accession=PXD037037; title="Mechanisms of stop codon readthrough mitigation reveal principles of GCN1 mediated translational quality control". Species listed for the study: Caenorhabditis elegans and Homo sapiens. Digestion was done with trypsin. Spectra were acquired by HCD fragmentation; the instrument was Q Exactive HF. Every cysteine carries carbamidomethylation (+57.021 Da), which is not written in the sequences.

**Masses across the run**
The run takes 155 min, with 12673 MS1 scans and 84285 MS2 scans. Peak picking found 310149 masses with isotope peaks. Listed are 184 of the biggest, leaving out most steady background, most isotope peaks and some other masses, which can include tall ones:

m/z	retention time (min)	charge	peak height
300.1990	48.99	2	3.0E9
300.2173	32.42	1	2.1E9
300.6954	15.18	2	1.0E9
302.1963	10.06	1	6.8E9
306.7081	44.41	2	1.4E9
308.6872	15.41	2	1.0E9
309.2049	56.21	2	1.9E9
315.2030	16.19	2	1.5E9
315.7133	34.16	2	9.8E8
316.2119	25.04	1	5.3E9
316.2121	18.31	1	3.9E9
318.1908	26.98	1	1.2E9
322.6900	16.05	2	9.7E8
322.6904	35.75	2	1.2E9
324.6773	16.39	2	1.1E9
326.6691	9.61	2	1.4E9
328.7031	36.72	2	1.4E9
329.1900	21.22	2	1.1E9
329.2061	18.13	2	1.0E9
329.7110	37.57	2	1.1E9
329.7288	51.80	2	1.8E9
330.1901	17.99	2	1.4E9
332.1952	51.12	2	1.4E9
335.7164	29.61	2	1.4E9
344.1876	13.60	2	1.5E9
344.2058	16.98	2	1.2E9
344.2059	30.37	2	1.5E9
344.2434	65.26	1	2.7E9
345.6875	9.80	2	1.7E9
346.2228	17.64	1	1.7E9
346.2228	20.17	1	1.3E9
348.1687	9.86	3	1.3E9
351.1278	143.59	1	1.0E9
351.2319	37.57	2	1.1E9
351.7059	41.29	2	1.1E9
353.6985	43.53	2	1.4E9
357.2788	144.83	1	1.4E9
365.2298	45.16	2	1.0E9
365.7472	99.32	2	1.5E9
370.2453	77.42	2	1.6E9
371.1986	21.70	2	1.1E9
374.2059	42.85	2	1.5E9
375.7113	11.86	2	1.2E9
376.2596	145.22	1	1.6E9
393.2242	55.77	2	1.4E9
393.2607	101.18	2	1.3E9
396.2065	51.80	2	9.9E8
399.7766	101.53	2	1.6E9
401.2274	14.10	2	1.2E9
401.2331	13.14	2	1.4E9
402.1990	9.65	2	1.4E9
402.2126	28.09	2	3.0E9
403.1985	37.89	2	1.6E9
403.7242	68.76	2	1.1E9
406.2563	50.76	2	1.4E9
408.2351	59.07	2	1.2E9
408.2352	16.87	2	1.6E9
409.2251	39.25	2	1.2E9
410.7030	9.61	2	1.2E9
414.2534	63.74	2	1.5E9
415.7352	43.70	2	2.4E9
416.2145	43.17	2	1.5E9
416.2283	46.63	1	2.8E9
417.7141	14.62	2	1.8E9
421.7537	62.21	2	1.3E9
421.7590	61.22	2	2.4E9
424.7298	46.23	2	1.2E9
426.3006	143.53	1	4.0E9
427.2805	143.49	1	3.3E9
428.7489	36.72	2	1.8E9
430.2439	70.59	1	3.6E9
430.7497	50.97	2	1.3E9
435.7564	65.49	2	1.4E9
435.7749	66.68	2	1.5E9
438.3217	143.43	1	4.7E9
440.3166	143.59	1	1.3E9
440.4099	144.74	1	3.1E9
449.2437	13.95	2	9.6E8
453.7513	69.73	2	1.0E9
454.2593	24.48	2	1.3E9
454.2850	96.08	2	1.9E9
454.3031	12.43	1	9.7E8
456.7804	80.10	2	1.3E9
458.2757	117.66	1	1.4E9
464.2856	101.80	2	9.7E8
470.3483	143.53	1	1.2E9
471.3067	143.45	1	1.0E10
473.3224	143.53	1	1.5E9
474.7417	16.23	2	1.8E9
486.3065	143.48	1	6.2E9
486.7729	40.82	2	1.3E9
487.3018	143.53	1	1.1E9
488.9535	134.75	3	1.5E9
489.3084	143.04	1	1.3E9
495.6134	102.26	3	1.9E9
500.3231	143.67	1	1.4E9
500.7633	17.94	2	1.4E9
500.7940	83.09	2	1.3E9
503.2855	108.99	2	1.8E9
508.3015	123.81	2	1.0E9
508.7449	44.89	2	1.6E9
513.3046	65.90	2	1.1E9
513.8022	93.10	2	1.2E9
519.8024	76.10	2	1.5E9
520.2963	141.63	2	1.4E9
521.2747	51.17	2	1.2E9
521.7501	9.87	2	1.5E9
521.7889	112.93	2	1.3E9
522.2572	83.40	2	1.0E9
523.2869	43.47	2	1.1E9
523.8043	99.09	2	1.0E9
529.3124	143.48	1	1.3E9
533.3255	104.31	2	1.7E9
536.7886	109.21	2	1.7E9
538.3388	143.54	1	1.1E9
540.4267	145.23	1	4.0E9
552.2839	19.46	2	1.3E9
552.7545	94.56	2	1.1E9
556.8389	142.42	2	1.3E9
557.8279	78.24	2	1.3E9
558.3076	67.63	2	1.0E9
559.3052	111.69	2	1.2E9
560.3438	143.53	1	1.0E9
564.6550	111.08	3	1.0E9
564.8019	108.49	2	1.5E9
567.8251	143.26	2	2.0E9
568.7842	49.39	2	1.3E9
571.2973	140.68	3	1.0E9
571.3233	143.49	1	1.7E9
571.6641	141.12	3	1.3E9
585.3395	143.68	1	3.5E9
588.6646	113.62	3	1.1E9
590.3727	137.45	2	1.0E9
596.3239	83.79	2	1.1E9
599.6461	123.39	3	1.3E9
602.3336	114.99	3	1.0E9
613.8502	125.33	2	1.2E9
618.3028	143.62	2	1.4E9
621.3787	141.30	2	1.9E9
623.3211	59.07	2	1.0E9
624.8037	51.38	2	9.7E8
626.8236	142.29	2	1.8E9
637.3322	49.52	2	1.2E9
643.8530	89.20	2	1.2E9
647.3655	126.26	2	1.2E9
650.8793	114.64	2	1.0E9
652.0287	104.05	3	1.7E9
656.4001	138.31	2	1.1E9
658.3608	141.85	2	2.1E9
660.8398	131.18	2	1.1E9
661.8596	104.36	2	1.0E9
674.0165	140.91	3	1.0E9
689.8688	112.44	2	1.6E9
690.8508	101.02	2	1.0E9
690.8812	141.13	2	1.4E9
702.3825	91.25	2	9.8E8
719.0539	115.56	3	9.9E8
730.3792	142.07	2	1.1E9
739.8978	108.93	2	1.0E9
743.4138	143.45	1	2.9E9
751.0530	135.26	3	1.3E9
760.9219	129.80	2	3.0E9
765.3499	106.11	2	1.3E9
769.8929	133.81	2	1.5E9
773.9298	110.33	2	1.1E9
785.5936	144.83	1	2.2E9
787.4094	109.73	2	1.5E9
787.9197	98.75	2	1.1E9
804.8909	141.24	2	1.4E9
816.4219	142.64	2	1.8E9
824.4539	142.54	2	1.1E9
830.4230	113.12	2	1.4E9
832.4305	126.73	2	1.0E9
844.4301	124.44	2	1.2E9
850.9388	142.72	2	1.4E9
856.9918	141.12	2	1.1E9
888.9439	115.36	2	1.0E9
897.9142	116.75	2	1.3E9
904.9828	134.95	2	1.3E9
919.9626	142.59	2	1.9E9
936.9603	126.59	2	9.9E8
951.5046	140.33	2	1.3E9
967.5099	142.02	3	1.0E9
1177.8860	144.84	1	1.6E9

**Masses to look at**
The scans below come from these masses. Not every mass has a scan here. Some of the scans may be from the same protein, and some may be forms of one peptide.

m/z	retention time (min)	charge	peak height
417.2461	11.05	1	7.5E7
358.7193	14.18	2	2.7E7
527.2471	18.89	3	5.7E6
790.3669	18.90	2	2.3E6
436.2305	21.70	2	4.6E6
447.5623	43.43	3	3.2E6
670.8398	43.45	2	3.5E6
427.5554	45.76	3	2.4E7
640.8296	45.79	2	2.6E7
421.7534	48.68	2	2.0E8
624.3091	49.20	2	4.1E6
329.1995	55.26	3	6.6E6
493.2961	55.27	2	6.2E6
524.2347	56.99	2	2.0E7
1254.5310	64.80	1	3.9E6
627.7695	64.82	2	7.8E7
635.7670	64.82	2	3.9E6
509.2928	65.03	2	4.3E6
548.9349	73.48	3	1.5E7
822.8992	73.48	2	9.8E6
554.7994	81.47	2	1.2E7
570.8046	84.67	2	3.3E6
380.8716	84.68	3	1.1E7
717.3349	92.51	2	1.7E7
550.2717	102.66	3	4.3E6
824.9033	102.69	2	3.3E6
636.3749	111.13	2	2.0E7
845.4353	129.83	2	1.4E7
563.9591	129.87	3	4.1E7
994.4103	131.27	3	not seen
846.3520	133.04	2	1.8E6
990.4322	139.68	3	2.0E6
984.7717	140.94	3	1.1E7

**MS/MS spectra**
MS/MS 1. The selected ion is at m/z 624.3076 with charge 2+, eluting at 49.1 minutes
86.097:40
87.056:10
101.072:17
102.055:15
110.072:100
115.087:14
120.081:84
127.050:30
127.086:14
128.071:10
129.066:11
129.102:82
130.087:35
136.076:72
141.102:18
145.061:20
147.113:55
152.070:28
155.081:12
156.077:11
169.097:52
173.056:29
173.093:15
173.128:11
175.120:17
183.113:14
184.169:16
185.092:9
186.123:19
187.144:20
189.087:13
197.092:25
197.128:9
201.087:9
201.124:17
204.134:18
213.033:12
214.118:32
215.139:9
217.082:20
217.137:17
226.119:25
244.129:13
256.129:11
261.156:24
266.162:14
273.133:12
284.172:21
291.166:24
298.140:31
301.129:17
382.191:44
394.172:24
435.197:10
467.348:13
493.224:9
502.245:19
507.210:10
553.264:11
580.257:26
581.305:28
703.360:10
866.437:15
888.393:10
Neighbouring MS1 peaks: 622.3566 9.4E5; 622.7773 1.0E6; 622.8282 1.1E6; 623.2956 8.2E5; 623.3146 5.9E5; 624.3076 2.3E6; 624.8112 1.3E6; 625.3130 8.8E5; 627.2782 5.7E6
Matched peaks:
m/z 147.113: y1
m/z 261.156: y2
m/z 703.360: y6
m/z 502.245: y8 2+
m/z 382.191: b3
m/z 888.393: b7
m/z 129.102: y1-H2O
m/z 130.087: y1-NH3
m/z 244.129: y2-NH3
m/z 217.137: a2
m/z 507.210: internal YVED
m/z 86.097: Imm-L/I
m/z 87.056: Imm-N
m/z 102.055: Imm-E
m/z 110.072: Imm-H
m/z 136.076: Imm-Y
Suggested sequence: MLHYVEDVNK (confidence 99%)

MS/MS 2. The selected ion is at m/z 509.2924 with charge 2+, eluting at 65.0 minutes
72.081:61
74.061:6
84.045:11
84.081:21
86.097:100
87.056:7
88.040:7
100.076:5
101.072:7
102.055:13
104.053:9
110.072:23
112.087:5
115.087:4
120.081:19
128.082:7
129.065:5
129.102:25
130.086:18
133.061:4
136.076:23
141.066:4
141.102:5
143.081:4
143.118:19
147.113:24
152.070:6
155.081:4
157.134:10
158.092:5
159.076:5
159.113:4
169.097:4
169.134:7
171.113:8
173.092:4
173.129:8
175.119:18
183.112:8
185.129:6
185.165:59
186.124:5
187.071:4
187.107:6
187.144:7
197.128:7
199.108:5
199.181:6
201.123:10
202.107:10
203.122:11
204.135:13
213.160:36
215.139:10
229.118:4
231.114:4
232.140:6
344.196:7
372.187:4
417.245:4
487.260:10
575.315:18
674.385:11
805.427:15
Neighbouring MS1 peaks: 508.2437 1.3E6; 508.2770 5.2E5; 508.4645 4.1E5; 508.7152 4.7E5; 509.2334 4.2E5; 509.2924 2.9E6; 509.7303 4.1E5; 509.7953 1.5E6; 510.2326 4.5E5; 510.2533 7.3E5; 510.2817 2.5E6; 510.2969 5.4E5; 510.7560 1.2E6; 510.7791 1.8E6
Matched peaks:
m/z 147.113: y1
m/z 204.135: y2
m/z 417.245: y5
m/z 575.315: y7
m/z 674.385: y8
m/z 805.427: y9
m/z 213.160: b2
m/z 344.196: b3
m/z 129.102: y1-H2O
m/z 130.086: y1-NH3
m/z 186.124: y2-H2O
m/z 187.107: y2-NH3
m/z 185.165: a2
m/z 141.066: internal GT-H2O
m/z 159.076: internal GT
m/z 203.122: internal MV-CO
m/z 231.114: internal MV
m/z 72.081: Imm-V
m/z 74.061: Imm-T
m/z 84.081: Imm-K-NH3
m/z 86.097: Imm-L/I
m/z 104.053: Imm-M
Suggested sequence: VIMVGTGGVGK (confidence 99%)

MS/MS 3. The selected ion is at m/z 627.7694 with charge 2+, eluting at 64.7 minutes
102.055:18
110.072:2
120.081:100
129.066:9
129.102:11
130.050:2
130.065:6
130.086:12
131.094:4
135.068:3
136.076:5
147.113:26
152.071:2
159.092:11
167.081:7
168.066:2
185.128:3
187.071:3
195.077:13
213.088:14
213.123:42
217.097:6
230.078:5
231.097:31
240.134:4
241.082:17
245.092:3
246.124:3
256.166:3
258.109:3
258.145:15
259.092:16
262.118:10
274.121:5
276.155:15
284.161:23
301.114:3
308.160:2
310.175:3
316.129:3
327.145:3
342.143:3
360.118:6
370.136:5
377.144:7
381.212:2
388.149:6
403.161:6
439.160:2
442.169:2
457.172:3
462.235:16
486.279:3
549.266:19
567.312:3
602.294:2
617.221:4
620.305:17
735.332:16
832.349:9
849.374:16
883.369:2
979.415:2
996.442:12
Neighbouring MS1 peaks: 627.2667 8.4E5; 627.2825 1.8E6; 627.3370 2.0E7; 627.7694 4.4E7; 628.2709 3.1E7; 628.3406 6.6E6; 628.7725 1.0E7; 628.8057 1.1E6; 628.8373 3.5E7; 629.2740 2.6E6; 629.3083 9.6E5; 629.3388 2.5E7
Matched peaks:
m/z 147.113: y1
m/z 276.155: y2
m/z 462.235: y3
m/z 549.266: y4
m/z 620.305: y5
m/z 735.332: y6
m/z 849.374: y7
m/z 996.442: y8
m/z 259.092: b2
m/z 129.102: y1-H2O
m/z 130.086: y1-NH3
m/z 258.145: y2-H2O
m/z 602.294: y5-H2O
m/z 832.349: y7-NH3
m/z 979.415: y8-NH3
m/z 241.082: b2-H2O
m/z 388.149: b3-H2O
m/z 617.221: b5-H2O
m/z 102.055: a1
m/z 231.097: a2
m/z 187.071: internal DA
m/z 230.078: internal ND
m/z 246.124: internal SW-CO
m/z 262.118: internal FN
m/z 274.121: internal SW
m/z 301.114: internal NDA
m/z 316.129: internal WE
m/z 377.144: internal FND
m/z 403.161: internal SWE
m/z 120.081: Imm-F
m/z 159.092: Imm-W
Suggested sequence: EEFNDASWEK (confidence 99%)

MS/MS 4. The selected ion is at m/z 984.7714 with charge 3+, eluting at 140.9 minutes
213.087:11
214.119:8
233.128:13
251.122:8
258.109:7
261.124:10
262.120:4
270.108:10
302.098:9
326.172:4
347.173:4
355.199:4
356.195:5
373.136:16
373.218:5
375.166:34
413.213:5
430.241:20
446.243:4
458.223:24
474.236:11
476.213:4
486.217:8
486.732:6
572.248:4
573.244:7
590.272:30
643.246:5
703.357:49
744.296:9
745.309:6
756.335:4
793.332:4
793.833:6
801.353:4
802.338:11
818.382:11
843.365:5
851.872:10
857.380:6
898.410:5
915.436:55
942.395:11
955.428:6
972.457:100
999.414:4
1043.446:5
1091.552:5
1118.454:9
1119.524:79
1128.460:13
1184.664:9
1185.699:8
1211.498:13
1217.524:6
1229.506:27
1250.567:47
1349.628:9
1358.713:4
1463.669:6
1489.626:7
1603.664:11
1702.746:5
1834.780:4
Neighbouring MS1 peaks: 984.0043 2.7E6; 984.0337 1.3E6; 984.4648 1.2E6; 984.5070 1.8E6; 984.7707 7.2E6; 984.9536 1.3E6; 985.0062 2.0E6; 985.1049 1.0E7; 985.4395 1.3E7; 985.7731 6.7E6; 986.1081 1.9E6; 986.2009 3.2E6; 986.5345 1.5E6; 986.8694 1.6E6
Matched peaks:
m/z 373.218: y3
m/z 430.241: y4
m/z 590.272: y5
m/z 703.357: y6
m/z 818.382: y7
m/z 915.436: y8
m/z 458.223: y8 2+
m/z 972.457: y9
m/z 486.732: y9 2+
m/z 1119.524: y10
m/z 1250.567: y11
m/z 1349.628: y12
m/z 1463.669: y13
m/z 258.109: b3
m/z 373.136: b4
m/z 486.217: b5
m/z 942.395: b9
m/z 999.414: b10
m/z 1128.460: b11
m/z 1229.506: b12
m/z 1489.626: b14
m/z 745.309: b14 2+
m/z 1603.664: b15
m/z 802.338: b15 2+
m/z 1702.746: b16
m/z 851.872: b16 2+
m/z 356.195: y3-NH3
m/z 413.213: y4-NH3
m/z 573.244: y5-NH3
m/z 801.353: y7-NH3
m/z 898.410: y8-NH3
m/z 955.428: y9-NH3
m/z 1211.498: b12-H2O
m/z 793.332: b15-H2O 2+
m/z 843.365: b16-NH3 2+
m/z 213.087: internal PD
m/z 214.119: internal NV
m/z 233.128: internal PY-CO
m/z 261.124: internal PY
m/z 270.108: internal GPD
m/z 302.098: internal DAD
m/z 326.172: internal PDI
m/z 375.166: internal PYN
m/z 474.236: internal PYNV
m/z 476.213: internal TPYN
m/z 793.833: b15-H2O 2+ iso1
Suggested sequence: ADADLGDFHGETPYNVMFGPDICGPTR (confidence 99%)

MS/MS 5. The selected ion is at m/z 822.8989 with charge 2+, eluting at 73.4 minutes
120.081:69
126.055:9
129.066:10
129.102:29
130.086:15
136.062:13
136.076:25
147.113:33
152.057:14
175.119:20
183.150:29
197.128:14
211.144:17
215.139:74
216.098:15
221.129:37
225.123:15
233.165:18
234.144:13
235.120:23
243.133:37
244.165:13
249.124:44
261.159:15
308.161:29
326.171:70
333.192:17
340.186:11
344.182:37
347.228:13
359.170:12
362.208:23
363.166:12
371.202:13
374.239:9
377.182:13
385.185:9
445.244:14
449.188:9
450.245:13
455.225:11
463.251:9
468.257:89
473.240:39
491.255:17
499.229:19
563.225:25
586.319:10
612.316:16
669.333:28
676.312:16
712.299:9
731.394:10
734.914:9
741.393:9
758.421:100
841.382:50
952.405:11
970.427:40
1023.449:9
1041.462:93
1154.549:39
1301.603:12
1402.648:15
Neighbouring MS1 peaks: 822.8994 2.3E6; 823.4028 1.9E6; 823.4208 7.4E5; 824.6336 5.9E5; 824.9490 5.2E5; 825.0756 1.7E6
Matched peaks:
m/z 147.113: y1
m/z 234.144: y2
m/z 371.202: y3
m/z 468.257: y4
m/z 669.333: y6
m/z 841.382: y8
m/z 970.427: y9
m/z 1041.462: y10
m/z 1154.549: y11
m/z 1301.603: y12
m/z 1402.648: y13
m/z 243.133: b2
m/z 344.182: b3
m/z 491.255: b4
m/z 129.102: y1-H2O
m/z 130.086: y1-NH3
m/z 450.245: y4-H2O
m/z 952.405: y9-H2O
m/z 1023.449: y10-H2O
m/z 225.123: b2-H2O
m/z 326.171: b3-H2O
m/z 473.240: b4-H2O
m/z 586.319: b5-H2O
m/z 215.139: a2
m/z 221.129: internal TF-CO
m/z 233.165: internal FL-CO
m/z 235.120: internal PH
m/z 249.124: internal TF
m/z 261.159: internal FL
m/z 362.208: internal ITF
m/z 120.081: Imm-F
Suggested sequence: EITFLAEGDSNPHSK (confidence 99%)

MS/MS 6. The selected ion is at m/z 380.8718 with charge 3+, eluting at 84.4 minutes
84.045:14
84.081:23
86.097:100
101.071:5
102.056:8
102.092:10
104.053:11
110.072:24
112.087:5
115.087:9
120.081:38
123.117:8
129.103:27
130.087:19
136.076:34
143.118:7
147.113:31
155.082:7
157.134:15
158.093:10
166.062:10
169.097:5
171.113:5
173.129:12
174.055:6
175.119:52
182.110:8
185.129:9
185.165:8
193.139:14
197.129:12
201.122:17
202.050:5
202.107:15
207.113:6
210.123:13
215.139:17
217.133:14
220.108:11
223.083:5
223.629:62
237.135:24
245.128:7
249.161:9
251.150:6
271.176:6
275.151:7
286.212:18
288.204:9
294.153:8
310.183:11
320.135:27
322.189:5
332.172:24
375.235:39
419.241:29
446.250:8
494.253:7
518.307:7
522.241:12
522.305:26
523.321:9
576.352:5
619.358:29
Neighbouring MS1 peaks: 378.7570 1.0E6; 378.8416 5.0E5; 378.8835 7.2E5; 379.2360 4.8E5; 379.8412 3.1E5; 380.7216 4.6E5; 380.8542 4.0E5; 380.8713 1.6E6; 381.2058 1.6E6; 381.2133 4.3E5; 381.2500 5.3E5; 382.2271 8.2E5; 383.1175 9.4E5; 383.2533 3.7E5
Matched peaks:
m/z 175.119: y1
m/z 288.204: y2
m/z 375.235: y3
m/z 522.305: y4
m/z 619.358: y5
m/z 310.183: y5 2+
m/z 237.135: b2
m/z 294.153: b3
m/z 158.093: y1-NH3
m/z 271.176: y2-NH3
m/z 86.097: Imm-L/I
m/z 104.053: Imm-M
m/z 110.072: Imm-H
m/z 112.087: Imm-R-NH3
m/z 120.081: Imm-F
Suggested sequence: VHGPMPFSLR (confidence 99%)

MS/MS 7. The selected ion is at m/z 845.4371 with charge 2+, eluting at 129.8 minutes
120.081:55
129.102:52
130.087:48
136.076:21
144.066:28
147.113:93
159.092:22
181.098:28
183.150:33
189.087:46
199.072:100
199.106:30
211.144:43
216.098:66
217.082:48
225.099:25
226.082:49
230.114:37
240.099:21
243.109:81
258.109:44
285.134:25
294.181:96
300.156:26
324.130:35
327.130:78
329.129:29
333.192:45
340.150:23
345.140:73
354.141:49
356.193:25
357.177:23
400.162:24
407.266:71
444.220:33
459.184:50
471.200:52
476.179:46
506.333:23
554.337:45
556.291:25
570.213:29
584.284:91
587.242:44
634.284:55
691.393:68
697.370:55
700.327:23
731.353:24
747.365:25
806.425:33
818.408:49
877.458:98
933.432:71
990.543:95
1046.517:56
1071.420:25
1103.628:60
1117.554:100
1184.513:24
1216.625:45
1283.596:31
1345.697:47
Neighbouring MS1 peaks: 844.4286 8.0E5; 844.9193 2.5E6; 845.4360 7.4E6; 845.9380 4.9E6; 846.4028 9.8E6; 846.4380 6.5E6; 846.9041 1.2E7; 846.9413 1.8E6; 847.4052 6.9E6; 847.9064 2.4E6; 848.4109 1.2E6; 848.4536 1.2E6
Matched peaks:
m/z 147.113: y1
m/z 294.181: y2
m/z 407.266: y3
m/z 554.337: y4
m/z 691.393: y5
m/z 806.425: y6
m/z 877.458: y7
m/z 990.543: y8
m/z 1103.628: y9
m/z 217.082: b2
m/z 345.140: b3
m/z 459.184: b4
m/z 587.242: b5
m/z 700.327: b6
m/z 1283.596: b11
m/z 129.102: y1-H2O
m/z 130.087: y1-NH3
m/z 199.072: b2-H2O
m/z 327.130: b3-H2O
m/z 570.213: b5-NH3
m/z 189.087: a2
m/z 230.114: internal TQ
m/z 243.109: internal QN
m/z 285.134: internal HF
m/z 300.156: internal IAD
m/z 324.130: internal ADH
m/z 356.193: internal NQL
m/z 400.162: internal DHF
m/z 471.200: internal ADHF
m/z 120.081: Imm-F
Suggested sequence: DTQNQLIADHFLFK (confidence 99%)
Further peaks fit a co-eluting peptide: MSQEVAIDALGDEWK, 2+, precursor 846.40. Ions: y2 333.192, b4 476.179, y5 634.284, y6 747.365, y7 818.408, y8 933.432, y9 1046.517, y10 1117.554, y11 1216.625

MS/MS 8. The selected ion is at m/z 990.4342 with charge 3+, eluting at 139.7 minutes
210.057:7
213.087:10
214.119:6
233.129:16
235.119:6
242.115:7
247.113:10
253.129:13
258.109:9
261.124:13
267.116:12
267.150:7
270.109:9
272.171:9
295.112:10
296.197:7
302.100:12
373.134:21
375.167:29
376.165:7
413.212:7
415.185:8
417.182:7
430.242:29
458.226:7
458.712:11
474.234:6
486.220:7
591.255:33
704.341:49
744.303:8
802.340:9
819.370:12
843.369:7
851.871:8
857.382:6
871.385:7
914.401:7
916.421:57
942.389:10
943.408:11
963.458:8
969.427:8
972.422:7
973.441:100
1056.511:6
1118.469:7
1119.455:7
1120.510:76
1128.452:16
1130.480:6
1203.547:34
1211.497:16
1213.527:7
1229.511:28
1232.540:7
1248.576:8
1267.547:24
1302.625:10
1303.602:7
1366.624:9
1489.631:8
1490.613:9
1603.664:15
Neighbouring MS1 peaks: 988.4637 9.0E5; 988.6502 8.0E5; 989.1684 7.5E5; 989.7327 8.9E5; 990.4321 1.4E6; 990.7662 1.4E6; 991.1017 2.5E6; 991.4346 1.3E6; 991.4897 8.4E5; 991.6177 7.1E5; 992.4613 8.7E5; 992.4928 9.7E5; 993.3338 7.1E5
Matched peaks: none made
Suggested sequence: no reliable match

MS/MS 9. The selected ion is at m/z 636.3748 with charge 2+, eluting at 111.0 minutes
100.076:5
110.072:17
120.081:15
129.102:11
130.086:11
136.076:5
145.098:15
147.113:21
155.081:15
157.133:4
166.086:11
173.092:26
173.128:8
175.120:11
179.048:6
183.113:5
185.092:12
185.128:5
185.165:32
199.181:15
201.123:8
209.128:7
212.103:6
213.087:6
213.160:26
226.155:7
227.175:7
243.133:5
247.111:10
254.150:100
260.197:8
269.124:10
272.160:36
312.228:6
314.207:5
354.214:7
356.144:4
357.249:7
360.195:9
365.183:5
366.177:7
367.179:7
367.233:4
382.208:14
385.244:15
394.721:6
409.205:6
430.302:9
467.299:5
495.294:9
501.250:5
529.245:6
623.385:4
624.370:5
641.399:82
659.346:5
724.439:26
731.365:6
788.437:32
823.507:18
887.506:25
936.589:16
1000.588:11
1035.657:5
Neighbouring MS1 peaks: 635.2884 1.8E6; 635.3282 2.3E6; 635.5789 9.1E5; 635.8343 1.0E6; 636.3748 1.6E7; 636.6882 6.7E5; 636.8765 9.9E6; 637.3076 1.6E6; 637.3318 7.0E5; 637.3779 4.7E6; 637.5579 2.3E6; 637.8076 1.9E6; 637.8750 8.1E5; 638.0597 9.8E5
Matched peaks:
m/z 147.113: y1
m/z 260.197: y2
m/z 430.302: y4
m/z 641.399: y6
m/z 788.437: y7
m/z 394.721: y7 2+
m/z 887.506: y8
m/z 1000.588: y9
m/z 173.092: b2
m/z 272.160: b3
m/z 385.244: b4
m/z 129.102: y1-H2O
m/z 130.086: y1-NH3
m/z 624.370: y6-NH3
m/z 724.439: y7-CH4SO
m/z 823.507: y8-CH4SO
m/z 936.589: y9-CH4SO
m/z 1035.657: y10-CH4SO
m/z 155.081: b2-H2O
m/z 254.150: b3-H2O
m/z 367.233: b4-H2O
m/z 145.098: a2
m/z 357.249: a4
m/z 173.128: internal TV-CO
m/z 183.113: internal TV-H2O
m/z 185.165: internal VL-CO
m/z 199.181: internal LL-CO
m/z 201.123: internal TV
m/z 212.103: internal PN
m/z 213.160: internal VL
m/z 227.175: internal LL
m/z 247.111: internal VM(+15.99)
m/z 269.124: internal PNG
m/z 312.228: internal VLV
m/z 314.207: internal TVL
m/z 360.195: internal LVM(+15.99)
m/z 382.208: internal PNGL
m/z 495.294: internal PNGLL
Suggested sequence: ATVLVM(+15.99)PNGLLK (confidence 99%)

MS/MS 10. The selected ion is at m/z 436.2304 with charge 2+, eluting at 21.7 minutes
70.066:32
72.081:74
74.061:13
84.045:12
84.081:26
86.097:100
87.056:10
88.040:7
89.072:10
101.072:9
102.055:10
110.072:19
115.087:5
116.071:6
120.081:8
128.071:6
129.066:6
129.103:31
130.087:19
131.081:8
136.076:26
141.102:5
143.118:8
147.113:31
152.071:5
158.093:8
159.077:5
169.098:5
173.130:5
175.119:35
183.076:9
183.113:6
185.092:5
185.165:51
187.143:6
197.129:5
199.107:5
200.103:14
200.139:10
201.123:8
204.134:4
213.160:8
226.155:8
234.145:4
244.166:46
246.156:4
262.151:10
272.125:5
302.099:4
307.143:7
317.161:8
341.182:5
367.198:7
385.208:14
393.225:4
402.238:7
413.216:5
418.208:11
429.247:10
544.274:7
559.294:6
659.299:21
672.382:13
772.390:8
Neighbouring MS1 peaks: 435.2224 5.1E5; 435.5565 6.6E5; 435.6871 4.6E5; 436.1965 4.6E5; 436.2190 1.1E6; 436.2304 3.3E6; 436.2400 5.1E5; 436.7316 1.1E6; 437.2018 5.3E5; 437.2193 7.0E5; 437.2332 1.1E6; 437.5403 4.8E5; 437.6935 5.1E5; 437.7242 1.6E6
Matched peaks:
m/z 147.113: y1
m/z 244.166: y2
m/z 429.247: y4
m/z 544.274: y5
m/z 659.299: y6
m/z 772.390: y7
m/z 213.160: b2
m/z 129.103: y1-H2O
m/z 130.087: y1-NH3
m/z 226.155: y2-H2O
m/z 341.182: y3-NH3
m/z 185.165: a2
m/z 302.099: internal DDA
m/z 70.066: Imm-P
m/z 72.081: Imm-V
m/z 84.081: Imm-K-NH3
m/z 86.097: Imm-L/I
m/z 87.056: Imm-N
m/z 88.040: Imm-D
Suggested sequence: VLDDANPK (confidence 99%)

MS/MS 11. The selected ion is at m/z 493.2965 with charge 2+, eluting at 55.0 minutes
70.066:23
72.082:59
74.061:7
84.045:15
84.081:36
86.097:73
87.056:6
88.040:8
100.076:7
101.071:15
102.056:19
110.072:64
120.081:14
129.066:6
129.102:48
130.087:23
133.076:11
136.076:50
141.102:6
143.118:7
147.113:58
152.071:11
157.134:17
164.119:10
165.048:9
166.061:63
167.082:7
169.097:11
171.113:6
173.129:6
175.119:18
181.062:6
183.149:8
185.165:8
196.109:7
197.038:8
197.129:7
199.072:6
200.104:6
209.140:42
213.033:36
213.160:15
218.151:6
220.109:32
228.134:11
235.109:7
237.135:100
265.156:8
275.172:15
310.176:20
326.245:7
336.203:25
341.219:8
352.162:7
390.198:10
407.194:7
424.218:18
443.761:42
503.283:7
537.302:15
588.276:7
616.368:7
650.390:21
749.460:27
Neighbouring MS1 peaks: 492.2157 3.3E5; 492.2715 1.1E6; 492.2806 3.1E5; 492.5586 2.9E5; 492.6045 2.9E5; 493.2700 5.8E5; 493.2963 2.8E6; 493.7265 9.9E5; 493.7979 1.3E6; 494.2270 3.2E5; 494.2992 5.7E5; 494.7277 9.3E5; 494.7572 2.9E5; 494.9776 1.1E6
Matched peaks:
m/z 147.113: y1
m/z 310.176: y2
m/z 424.218: y3
m/z 537.302: y4
m/z 650.390: y5
m/z 749.460: y6
m/z 443.761: y7 2+
m/z 237.135: b2
m/z 336.203: b3
m/z 129.102: y1-H2O
m/z 130.087: y1-NH3
m/z 407.194: y3-NH3
m/z 209.140: a2
m/z 185.165: internal VI-CO
m/z 213.160: internal VI
m/z 228.134: internal LN
m/z 326.245: internal VIL
m/z 341.219: internal ILN
m/z 72.082: Imm-V
m/z 84.081: Imm-K-NH3
m/z 86.097: Imm-L/I
m/z 87.056: Imm-N
m/z 110.072: Imm-H
m/z 136.076: Imm-Y
Suggested sequence: VHVILNYK (confidence 99%)

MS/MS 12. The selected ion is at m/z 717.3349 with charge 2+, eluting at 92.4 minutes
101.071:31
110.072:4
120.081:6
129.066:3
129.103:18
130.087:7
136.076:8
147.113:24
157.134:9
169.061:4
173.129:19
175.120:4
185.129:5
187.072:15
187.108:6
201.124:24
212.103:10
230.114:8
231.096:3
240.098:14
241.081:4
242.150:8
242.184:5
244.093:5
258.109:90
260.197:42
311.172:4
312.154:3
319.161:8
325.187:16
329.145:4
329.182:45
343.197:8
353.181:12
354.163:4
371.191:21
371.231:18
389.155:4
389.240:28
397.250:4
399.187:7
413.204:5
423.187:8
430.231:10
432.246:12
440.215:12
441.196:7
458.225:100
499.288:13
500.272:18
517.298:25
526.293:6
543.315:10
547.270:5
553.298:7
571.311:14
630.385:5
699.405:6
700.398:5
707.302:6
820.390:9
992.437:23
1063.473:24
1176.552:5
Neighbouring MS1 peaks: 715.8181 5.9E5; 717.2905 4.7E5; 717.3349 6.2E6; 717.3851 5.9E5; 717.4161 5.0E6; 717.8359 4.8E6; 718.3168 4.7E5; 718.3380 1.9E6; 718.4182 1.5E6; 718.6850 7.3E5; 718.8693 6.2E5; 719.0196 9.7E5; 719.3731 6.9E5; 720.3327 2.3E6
Matched peaks:
m/z 147.113: y1
m/z 319.161: y3
m/z 432.246: y4
m/z 547.270: y5
m/z 707.302: y6
m/z 820.390: y7
m/z 992.437: y9
m/z 1063.473: y10
m/z 1176.552: y11
m/z 187.072: b2
m/z 258.109: b3
m/z 371.191: b4
m/z 129.103: y1-H2O
m/z 130.087: y1-NH3
m/z 169.061: b2-H2O
m/z 240.098: b3-H2O
m/z 353.181: b4-H2O
m/z 230.114: a3
m/z 343.197: a4
m/z 242.150: internal GAI
m/z 244.093: internal AGD
Suggested sequence: EGAIAGDLCDLGDK (confidence 99%)

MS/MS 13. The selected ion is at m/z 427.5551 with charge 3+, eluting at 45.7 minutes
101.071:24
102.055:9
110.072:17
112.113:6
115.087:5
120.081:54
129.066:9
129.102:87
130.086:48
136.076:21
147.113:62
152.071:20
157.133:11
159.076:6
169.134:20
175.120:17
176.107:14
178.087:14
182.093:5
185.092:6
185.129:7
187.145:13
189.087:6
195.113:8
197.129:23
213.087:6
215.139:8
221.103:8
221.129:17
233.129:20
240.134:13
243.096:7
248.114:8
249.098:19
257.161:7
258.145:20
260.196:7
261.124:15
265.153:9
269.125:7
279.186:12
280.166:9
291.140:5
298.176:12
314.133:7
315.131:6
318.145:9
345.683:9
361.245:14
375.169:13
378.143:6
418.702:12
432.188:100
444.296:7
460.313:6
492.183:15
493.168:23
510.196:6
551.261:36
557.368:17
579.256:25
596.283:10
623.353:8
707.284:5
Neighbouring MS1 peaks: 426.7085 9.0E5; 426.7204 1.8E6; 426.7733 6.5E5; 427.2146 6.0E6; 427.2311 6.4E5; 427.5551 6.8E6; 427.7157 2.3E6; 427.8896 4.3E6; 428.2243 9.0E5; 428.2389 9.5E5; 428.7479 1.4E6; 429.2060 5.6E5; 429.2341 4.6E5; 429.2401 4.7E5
Matched peaks:
m/z 147.113: y1
m/z 260.196: y2
m/z 361.245: y3
m/z 460.313: y4
m/z 557.368: y5
m/z 279.186: y5 2+
m/z 510.196: b4
m/z 129.102: y1-H2O
m/z 130.086: y1-NH3
m/z 248.114: b2-H2O
m/z 249.098: b2-NH3
m/z 378.143: b3-NH3
m/z 492.183: b4-H2O
m/z 493.168: b4-NH3
m/z 101.071: a1
m/z 280.166: internal PVT-H2O
m/z 298.176: internal PVT
m/z 102.055: Imm-E
m/z 110.072: Imm-H
Suggested sequence: QHEDVDPVTIK (confidence 99%)

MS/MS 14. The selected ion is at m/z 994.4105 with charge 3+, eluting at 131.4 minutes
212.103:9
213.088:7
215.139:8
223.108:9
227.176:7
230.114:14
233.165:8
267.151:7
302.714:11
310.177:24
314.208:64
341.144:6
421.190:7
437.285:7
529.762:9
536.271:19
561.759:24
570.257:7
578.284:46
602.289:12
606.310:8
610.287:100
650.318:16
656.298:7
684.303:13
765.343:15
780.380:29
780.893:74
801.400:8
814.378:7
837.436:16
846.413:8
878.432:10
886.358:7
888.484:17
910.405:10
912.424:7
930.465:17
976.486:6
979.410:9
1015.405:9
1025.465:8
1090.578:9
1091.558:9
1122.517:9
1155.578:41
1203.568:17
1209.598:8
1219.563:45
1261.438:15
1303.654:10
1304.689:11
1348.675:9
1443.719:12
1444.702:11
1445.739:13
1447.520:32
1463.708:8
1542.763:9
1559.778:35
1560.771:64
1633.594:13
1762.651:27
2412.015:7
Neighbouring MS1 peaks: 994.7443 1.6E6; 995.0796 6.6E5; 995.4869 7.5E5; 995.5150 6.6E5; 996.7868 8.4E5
Matched peaks:
m/z 310.177: y2
m/z 536.271: y4
m/z 650.318: y5
m/z 765.343: y6
m/z 878.432: y7
m/z 1025.465: y8
m/z 1122.517: y9
m/z 561.759: y9 2+
m/z 1219.563: y10
m/z 610.287: y10 2+
m/z 656.298: b5
m/z 886.358: b7
m/z 1015.405: b8
m/z 1447.520: b12
m/z 1633.594: b13
m/z 1762.651: b14
m/z 529.762: y9-CH4SO 2+
m/z 578.284: y10-CH4SO 2+
m/z 341.144: internal NPE
m/z 570.257: internal PPM(+15.99)ID
m/z 684.303: internal PPM(+15.99)IDN
Suggested sequence: KPEDWDDEMDGEWEPPM(+15.99)IDNPEYK (confidence 99%)

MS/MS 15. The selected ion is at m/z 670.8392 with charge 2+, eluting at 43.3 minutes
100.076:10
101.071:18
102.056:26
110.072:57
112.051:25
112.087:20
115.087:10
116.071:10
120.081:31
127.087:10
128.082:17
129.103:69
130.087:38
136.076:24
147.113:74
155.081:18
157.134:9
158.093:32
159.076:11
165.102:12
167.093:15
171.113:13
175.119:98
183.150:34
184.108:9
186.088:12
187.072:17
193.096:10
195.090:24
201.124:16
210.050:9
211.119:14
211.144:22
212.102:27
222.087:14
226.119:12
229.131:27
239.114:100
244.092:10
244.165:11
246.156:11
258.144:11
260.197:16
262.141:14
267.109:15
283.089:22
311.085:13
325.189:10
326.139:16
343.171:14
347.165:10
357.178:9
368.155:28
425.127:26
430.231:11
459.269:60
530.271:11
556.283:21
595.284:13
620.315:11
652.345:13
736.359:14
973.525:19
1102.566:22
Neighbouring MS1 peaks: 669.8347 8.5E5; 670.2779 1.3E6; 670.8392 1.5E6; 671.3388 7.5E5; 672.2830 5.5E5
Matched peaks:
m/z 147.113: y1
m/z 260.197: y2
m/z 973.525: y9
m/z 1102.566: y10
m/z 620.315: y11 2+
m/z 239.114: b2
m/z 368.155: b3
m/z 595.284: b6
m/z 129.103: y1-H2O
m/z 130.087: y1-NH3
m/z 211.119: a2
m/z 357.178: internal EAGV
m/z 102.056: Imm-E
m/z 110.072: Imm-H
Suggested sequence: THEAGVVEEEIK (confidence 99%)

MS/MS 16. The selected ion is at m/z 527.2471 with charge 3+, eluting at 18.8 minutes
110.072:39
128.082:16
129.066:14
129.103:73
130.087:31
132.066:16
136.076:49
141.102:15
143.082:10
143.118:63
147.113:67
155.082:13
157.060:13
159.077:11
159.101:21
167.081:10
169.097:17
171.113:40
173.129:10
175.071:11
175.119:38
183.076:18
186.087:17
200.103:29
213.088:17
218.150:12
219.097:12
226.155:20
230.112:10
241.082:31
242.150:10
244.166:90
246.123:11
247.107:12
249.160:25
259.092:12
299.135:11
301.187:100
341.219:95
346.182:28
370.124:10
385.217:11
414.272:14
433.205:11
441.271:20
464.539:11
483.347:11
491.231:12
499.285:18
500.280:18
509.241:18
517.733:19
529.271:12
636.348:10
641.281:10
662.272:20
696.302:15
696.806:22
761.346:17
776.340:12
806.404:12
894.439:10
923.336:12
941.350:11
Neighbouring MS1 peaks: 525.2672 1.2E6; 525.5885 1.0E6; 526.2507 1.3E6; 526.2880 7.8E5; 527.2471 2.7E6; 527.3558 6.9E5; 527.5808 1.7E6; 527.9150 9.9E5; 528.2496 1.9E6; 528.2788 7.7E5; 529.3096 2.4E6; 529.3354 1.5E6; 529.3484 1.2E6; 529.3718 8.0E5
Matched peaks:
m/z 147.113: y1
m/z 244.166: y2
m/z 341.219: y3
m/z 499.285: y5
m/z 636.348: y6
m/z 894.439: y8
m/z 641.281: y11 2+
m/z 171.113: b2
m/z 129.103: y1-H2O
m/z 130.087: y1-NH3
m/z 226.155: y2-H2O
m/z 696.302: y12-H2O 2+
m/z 696.806: y12-NH3 2+
m/z 143.118: a2
m/z 110.072: Imm-H
Suggested sequence: VAQEEEEEHSAPPK (confidence 99%)

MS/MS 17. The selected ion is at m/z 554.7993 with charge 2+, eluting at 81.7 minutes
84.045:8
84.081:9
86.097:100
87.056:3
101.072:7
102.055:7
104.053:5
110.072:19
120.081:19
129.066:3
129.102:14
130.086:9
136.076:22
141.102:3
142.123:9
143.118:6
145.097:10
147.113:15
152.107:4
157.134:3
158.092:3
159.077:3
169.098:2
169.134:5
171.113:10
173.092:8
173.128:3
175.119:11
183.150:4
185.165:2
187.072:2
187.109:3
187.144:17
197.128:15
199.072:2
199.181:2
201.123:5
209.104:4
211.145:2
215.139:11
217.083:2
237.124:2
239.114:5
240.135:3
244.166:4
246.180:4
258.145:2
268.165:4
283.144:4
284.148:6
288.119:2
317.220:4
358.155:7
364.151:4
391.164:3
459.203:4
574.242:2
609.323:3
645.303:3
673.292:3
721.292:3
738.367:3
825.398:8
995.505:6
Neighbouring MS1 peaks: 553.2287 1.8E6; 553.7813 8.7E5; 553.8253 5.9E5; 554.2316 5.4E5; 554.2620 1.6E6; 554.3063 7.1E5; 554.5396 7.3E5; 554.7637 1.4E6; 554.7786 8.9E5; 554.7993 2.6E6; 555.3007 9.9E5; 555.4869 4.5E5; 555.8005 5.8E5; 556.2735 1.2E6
Matched peaks:
m/z 147.113: y1
m/z 246.180: y2
m/z 317.220: y3
m/z 609.323: y5
m/z 738.367: y6
m/z 825.398: y7
m/z 995.505: y9
m/z 171.113: b2
m/z 129.102: y1-H2O
m/z 130.086: y1-NH3
m/z 143.118: a2
m/z 240.135: internal GLS-H2O
m/z 258.145: internal GLS
m/z 364.151: internal YEA
m/z 84.045: Imm-E-H2O
m/z 84.081: Imm-K-NH3
m/z 86.097: Imm-L/I
m/z 102.055: Imm-E
m/z 136.076: Imm-Y
Suggested sequence: LGLSEYEAVK (confidence 99%)

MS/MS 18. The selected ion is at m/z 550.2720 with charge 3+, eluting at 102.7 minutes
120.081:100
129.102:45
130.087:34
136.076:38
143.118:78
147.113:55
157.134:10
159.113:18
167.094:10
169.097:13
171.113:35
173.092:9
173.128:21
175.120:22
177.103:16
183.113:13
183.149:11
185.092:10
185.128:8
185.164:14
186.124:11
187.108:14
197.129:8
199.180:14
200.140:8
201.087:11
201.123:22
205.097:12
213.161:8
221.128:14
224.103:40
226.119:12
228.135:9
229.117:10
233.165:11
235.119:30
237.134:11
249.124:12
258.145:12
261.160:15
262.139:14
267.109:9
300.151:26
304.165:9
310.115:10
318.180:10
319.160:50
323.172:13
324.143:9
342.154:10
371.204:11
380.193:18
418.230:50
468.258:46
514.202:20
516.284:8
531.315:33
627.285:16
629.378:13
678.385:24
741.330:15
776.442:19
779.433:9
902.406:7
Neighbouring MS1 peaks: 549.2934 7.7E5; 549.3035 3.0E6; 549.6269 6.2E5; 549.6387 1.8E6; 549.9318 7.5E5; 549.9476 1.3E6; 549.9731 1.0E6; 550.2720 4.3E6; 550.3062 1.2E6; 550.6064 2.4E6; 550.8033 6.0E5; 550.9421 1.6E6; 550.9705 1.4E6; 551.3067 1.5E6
Matched peaks:
m/z 147.113: y1
m/z 262.139: y2
m/z 319.160: y3
m/z 418.230: y4
m/z 531.315: y5
m/z 678.385: y6
m/z 779.433: y7
m/z 205.097: b2
m/z 342.154: b3
m/z 514.202: b5
m/z 627.285: b6
m/z 741.330: b7
m/z 129.102: y1-H2O
m/z 130.087: y1-NH3
m/z 324.143: b3-H2O
m/z 177.103: a2
m/z 310.115: internal HGD
m/z 120.081: Imm-F
Suggested sequence: GFHGDLNETFLVGDK (confidence 99%)

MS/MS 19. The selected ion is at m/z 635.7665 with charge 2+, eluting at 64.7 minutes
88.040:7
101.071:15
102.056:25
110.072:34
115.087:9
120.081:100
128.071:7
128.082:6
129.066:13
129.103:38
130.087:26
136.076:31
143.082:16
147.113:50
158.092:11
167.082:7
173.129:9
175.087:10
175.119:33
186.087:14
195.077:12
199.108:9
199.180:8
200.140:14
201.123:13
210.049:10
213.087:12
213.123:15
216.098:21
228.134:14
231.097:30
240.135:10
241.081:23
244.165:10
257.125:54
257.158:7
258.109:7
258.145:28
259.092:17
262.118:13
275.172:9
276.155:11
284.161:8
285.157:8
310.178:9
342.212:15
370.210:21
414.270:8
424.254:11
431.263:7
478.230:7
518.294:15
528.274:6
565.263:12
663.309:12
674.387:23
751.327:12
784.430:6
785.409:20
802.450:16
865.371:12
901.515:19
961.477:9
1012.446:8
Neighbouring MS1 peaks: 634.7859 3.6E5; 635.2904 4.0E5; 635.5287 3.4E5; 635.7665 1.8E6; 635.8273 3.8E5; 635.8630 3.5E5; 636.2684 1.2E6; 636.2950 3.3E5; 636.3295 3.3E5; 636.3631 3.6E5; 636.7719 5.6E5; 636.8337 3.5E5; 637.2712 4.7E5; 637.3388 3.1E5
Against scan 3, the neutral mass is about 15.99 Da heavier. Shared peaks include that scan's b2, y1 and y2. Moved by the same mass: that scan's y3 to 478.230, y4 to 565.263, y6 to 751.327, y7 to 865.371, y8 to 1012.446.
Matched peaks:
m/z 147.113: y1
m/z 276.155: y2
m/z 478.230: y3
m/z 565.263: y4
m/z 751.327: y6
m/z 865.371: y7
m/z 1012.446: y8
m/z 259.092: b2
m/z 129.103: y1-H2O
m/z 130.087: y1-NH3
m/z 258.145: y2-H2O
m/z 241.081: b2-H2O
m/z 102.056: a1
m/z 231.097: a2
m/z 88.040: Imm-D
m/z 120.081: Imm-F
Suggested sequence: EEFNDASW(+15.99)EK (confidence 90%)

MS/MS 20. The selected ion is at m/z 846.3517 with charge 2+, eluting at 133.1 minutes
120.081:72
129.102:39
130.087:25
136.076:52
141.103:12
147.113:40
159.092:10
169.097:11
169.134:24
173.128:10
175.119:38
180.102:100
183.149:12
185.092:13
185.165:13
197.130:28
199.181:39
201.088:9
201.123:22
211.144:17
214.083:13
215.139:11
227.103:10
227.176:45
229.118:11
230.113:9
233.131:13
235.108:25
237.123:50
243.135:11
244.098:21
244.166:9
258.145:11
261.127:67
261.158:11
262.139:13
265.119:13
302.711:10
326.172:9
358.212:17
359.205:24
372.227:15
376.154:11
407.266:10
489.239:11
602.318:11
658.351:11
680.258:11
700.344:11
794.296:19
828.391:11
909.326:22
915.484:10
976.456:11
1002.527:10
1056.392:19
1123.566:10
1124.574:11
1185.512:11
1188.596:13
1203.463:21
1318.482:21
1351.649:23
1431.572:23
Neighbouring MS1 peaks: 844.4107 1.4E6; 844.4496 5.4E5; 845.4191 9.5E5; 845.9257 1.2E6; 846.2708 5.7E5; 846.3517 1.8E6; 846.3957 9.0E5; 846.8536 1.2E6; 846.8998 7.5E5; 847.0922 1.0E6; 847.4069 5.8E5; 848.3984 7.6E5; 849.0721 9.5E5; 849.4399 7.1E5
Matched peaks:
m/z 147.113: y1
m/z 680.258: y5
m/z 794.296: y6
m/z 909.326: y7
m/z 1056.392: y8
m/z 1203.463: y9
m/z 1318.482: y10
m/z 1431.572: y11
m/z 261.127: b2
m/z 489.239: b4
m/z 129.102: y1-H2O
m/z 130.087: y1-NH3
m/z 258.145: y2-H2O
m/z 197.130: b2-CH4SO
m/z 233.131: a2
m/z 376.154: internal M(+15.99)LD
m/z 120.081: Imm-F
Suggested sequence: LM(+15.99)LDFFDNCDEEK (confidence 99%)

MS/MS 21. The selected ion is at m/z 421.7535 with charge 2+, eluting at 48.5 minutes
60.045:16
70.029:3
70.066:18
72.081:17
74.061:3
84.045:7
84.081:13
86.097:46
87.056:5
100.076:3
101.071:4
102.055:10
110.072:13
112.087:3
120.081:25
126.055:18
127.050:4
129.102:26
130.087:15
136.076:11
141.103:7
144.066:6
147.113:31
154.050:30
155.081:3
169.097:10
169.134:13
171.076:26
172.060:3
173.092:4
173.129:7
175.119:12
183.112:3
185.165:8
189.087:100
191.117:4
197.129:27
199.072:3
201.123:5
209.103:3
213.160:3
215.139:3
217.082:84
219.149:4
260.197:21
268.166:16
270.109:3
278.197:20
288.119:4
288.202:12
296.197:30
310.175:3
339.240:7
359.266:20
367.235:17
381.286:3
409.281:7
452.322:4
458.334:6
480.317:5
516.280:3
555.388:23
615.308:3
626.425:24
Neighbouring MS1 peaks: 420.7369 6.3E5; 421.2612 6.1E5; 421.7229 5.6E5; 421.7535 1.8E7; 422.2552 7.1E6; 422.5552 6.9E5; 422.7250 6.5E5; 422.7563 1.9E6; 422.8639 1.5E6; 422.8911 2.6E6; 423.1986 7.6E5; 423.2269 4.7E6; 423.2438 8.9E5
Matched peaks:
m/z 147.113: y1
m/z 260.197: y2
m/z 359.266: y3
m/z 458.334: y4
m/z 555.388: y5
m/z 278.197: y5 2+
m/z 626.425: y6
m/z 217.082: b2
m/z 288.119: b3
m/z 129.102: y1-H2O
m/z 130.087: y1-NH3
m/z 199.072: b2-H2O
m/z 270.109: b3-H2O
m/z 60.045: a1
m/z 189.087: a2
m/z 141.103: internal AP-CO
m/z 169.097: internal AP
m/z 169.134: internal PV-CO
m/z 185.165: internal VL-CO
m/z 197.129: internal PV
m/z 213.160: internal VL
m/z 268.166: internal APV
m/z 296.197: internal PVV
m/z 367.235: internal APVV
m/z 409.281: internal PVVL
m/z 70.066: Imm-P
m/z 72.081: Imm-V
m/z 84.045: Imm-E-H2O
m/z 84.081: Imm-K-NH3
m/z 86.097: Imm-L/I
m/z 102.055: Imm-E
Suggested sequence: SEAPVVLK (confidence 99%)

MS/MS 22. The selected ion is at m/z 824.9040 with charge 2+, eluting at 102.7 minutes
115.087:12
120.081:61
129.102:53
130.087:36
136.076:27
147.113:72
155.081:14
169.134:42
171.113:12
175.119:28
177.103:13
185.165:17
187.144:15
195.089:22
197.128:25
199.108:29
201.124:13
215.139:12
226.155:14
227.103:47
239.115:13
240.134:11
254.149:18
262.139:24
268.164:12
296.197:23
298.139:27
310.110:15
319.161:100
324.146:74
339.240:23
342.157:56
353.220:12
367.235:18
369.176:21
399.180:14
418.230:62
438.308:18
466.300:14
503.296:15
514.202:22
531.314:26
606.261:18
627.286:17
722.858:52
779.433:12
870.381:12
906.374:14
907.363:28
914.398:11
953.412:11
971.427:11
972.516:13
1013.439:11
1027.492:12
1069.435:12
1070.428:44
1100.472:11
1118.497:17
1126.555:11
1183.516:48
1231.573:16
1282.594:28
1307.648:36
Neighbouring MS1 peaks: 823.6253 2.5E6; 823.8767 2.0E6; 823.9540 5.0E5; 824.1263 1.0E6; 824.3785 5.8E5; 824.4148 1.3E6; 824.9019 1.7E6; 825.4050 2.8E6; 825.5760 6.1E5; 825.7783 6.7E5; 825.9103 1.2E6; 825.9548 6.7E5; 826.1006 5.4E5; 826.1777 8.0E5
Same neutral mass as scan 18, at another charge and at about the same time. Shared peaks include that scan's b5, b6, y1, y2, y3, y4, y5 and y7.
Matched peaks:
m/z 147.113: y1
m/z 262.139: y2
m/z 319.161: y3
m/z 418.230: y4
m/z 531.314: y5
m/z 779.433: y7
m/z 1307.648: y12
m/z 722.858: y13 2+
m/z 342.157: b3
m/z 399.180: b4
m/z 514.202: b5
m/z 627.286: b6
m/z 870.381: b8
m/z 971.427: b9
m/z 1118.497: b10
m/z 1231.573: b11
m/z 129.102: y1-H2O
m/z 130.087: y1-NH3
m/z 324.146: b3-H2O
m/z 953.412: b9-H2O
m/z 1100.472: b10-H2O
m/z 177.103: a2
m/z 195.089: internal HG
m/z 120.081: Imm-F
Suggested sequence: GFHGDLNETFLVGDK (confidence 99%)

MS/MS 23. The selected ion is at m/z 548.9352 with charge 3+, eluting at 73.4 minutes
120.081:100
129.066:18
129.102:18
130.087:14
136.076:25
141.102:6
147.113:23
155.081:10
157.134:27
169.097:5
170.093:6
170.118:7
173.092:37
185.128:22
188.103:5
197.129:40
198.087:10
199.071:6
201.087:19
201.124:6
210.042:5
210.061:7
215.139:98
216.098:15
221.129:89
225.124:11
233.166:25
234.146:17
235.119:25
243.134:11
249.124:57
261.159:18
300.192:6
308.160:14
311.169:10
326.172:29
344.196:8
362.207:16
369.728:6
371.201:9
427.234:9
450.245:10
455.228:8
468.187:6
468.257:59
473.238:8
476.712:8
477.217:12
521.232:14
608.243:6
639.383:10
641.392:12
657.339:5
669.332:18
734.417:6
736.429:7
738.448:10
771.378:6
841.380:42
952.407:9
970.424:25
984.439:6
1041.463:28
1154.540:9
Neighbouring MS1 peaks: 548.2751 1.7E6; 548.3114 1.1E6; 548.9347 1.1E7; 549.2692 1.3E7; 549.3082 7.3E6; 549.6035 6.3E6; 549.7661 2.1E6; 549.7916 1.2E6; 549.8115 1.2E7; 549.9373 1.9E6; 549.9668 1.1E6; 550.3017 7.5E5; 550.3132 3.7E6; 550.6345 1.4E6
The same neutral mass as scan 5, in a different charge state and at about the same time. The peaks in common include that scan's y2, y3, y4, y6, y8, y9, y10 and y11.
Matched peaks:
m/z 147.113: y1
m/z 234.146: y2
m/z 371.201: y3
m/z 468.257: y4
m/z 669.332: y6
m/z 841.380: y8
m/z 970.424: y9
m/z 1041.463: y10
m/z 521.232: y10 2+
m/z 1154.540: y11
m/z 243.134: b2
m/z 129.102: y1-H2O
m/z 130.087: y1-NH3
m/z 450.245: y4-H2O
m/z 952.407: y9-H2O
m/z 476.712: y9-H2O 2+
m/z 225.124: b2-H2O
m/z 326.172: b3-H2O
m/z 473.238: b4-H2O
m/z 215.139: a2
m/z 157.134: internal LA-CO
m/z 173.092: internal AE-CO
m/z 185.128: internal LA
m/z 201.087: internal AE
m/z 221.129: internal TF-CO
m/z 233.166: internal FL-CO
m/z 235.119: internal PH
m/z 249.124: internal TF
m/z 261.159: internal FL
m/z 344.196: internal ITF-H2O
m/z 362.207: internal ITF
m/z 120.081: Imm-F
Suggested sequence: EITFLAEGDSNPHSK (confidence 99%)

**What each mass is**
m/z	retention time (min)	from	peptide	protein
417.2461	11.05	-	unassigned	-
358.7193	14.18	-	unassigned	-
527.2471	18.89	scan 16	VAQEEEEEHSAPPK	puf-12
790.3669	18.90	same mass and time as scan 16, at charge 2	VAQEEEEEHSAPPK	puf-12
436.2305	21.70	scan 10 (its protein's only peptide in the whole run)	VLDDANPK	C18D11.3 (rests on one peptide)
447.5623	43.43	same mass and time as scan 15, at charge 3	THEAGVVEEEIK	dhs-6
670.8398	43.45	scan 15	THEAGVVEEEIK	dhs-6
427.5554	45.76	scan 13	QHEDVDPVTIK	argk-1
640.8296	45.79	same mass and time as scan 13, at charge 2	QHEDVDPVTIK	argk-1
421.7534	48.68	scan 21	SEAPVVLK	Peptidase M24 domain-containing protein (Q9N5B3)
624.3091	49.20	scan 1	MLHYVEDVNK	eif-3.F
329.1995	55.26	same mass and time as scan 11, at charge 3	VHVILNYK	crt-1
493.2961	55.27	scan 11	VHVILNYK	crt-1
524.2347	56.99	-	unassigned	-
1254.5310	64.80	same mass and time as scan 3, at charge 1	EEFNDASWEK	crt-1
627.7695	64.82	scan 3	EEFNDASWEK	crt-1
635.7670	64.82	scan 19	EEFNDASW(+15.99)EK	crt-1
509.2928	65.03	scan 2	VIMVGTGGVGK	ral-1
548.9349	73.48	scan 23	EITFLAEGDSNPHSK	puf-12
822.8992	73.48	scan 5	EITFLAEGDSNPHSK	puf-12
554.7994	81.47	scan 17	LGLSEYEAVK	argk-1
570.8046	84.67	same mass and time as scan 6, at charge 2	VHGPMPFSLR	Peptidase M24 domain-containing protein (Q9N5B3)
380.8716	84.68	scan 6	VHGPMPFSLR	Peptidase M24 domain-containing protein (Q9N5B3)
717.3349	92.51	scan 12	EGAIAGDLCDLGDK	Peptidase M24 domain-containing protein (Q9N5B3)
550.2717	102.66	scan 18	GFHGDLNETFLVGDK	map-1
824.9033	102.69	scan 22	GFHGDLNETFLVGDK	map-1
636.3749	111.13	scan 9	ATVLVM(+15.99)PNGLLK	Peptidase M24 domain-containing protein (Q9N5B3)
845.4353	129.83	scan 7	DTQNQLIADHFLFK	argk-1
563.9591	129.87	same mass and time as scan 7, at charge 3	DTQNQLIADHFLFK	argk-1
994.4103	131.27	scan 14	KPEDWDDEMDGEWEPPM(+15.99)IDNPEYK	crt-1
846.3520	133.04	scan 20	LM(+15.99)LDFFDNCDEEK	puf-12
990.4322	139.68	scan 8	unassigned	-
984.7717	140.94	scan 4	ADADLGDFHGETPYNVMFGPDICGPTR	crt-1

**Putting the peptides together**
- Scans 3, 4, 11, 14 and 19: 4 peptides of Calreticulin (crt-1, P27798). These scans cover residues 21-30, 111-137, 139-146 and 244-267 of its 395 residues.
- Scans 5, 16, 20 and 23: 3 peptides of Pumilio domain-containing protein 12 (puf-12, Q09622). These scans cover residues 151-164, 442-454 and 569-583 of its 766 residues.
- Scans 6, 9, 12 and 21: 4 peptides of Peptidase M24 domain-containing protein (CELE_W08E12.7, Q9N5B3). These scans cover residues 52-65, 105-112, 283-292 and 332-343 of its 391 residues.
- Scans 7, 13 and 17: 3 peptides of arginine kinase (argk-1, O45518). These scans cover residues 10-20, 192-205 and 346-355 of its 372 residues.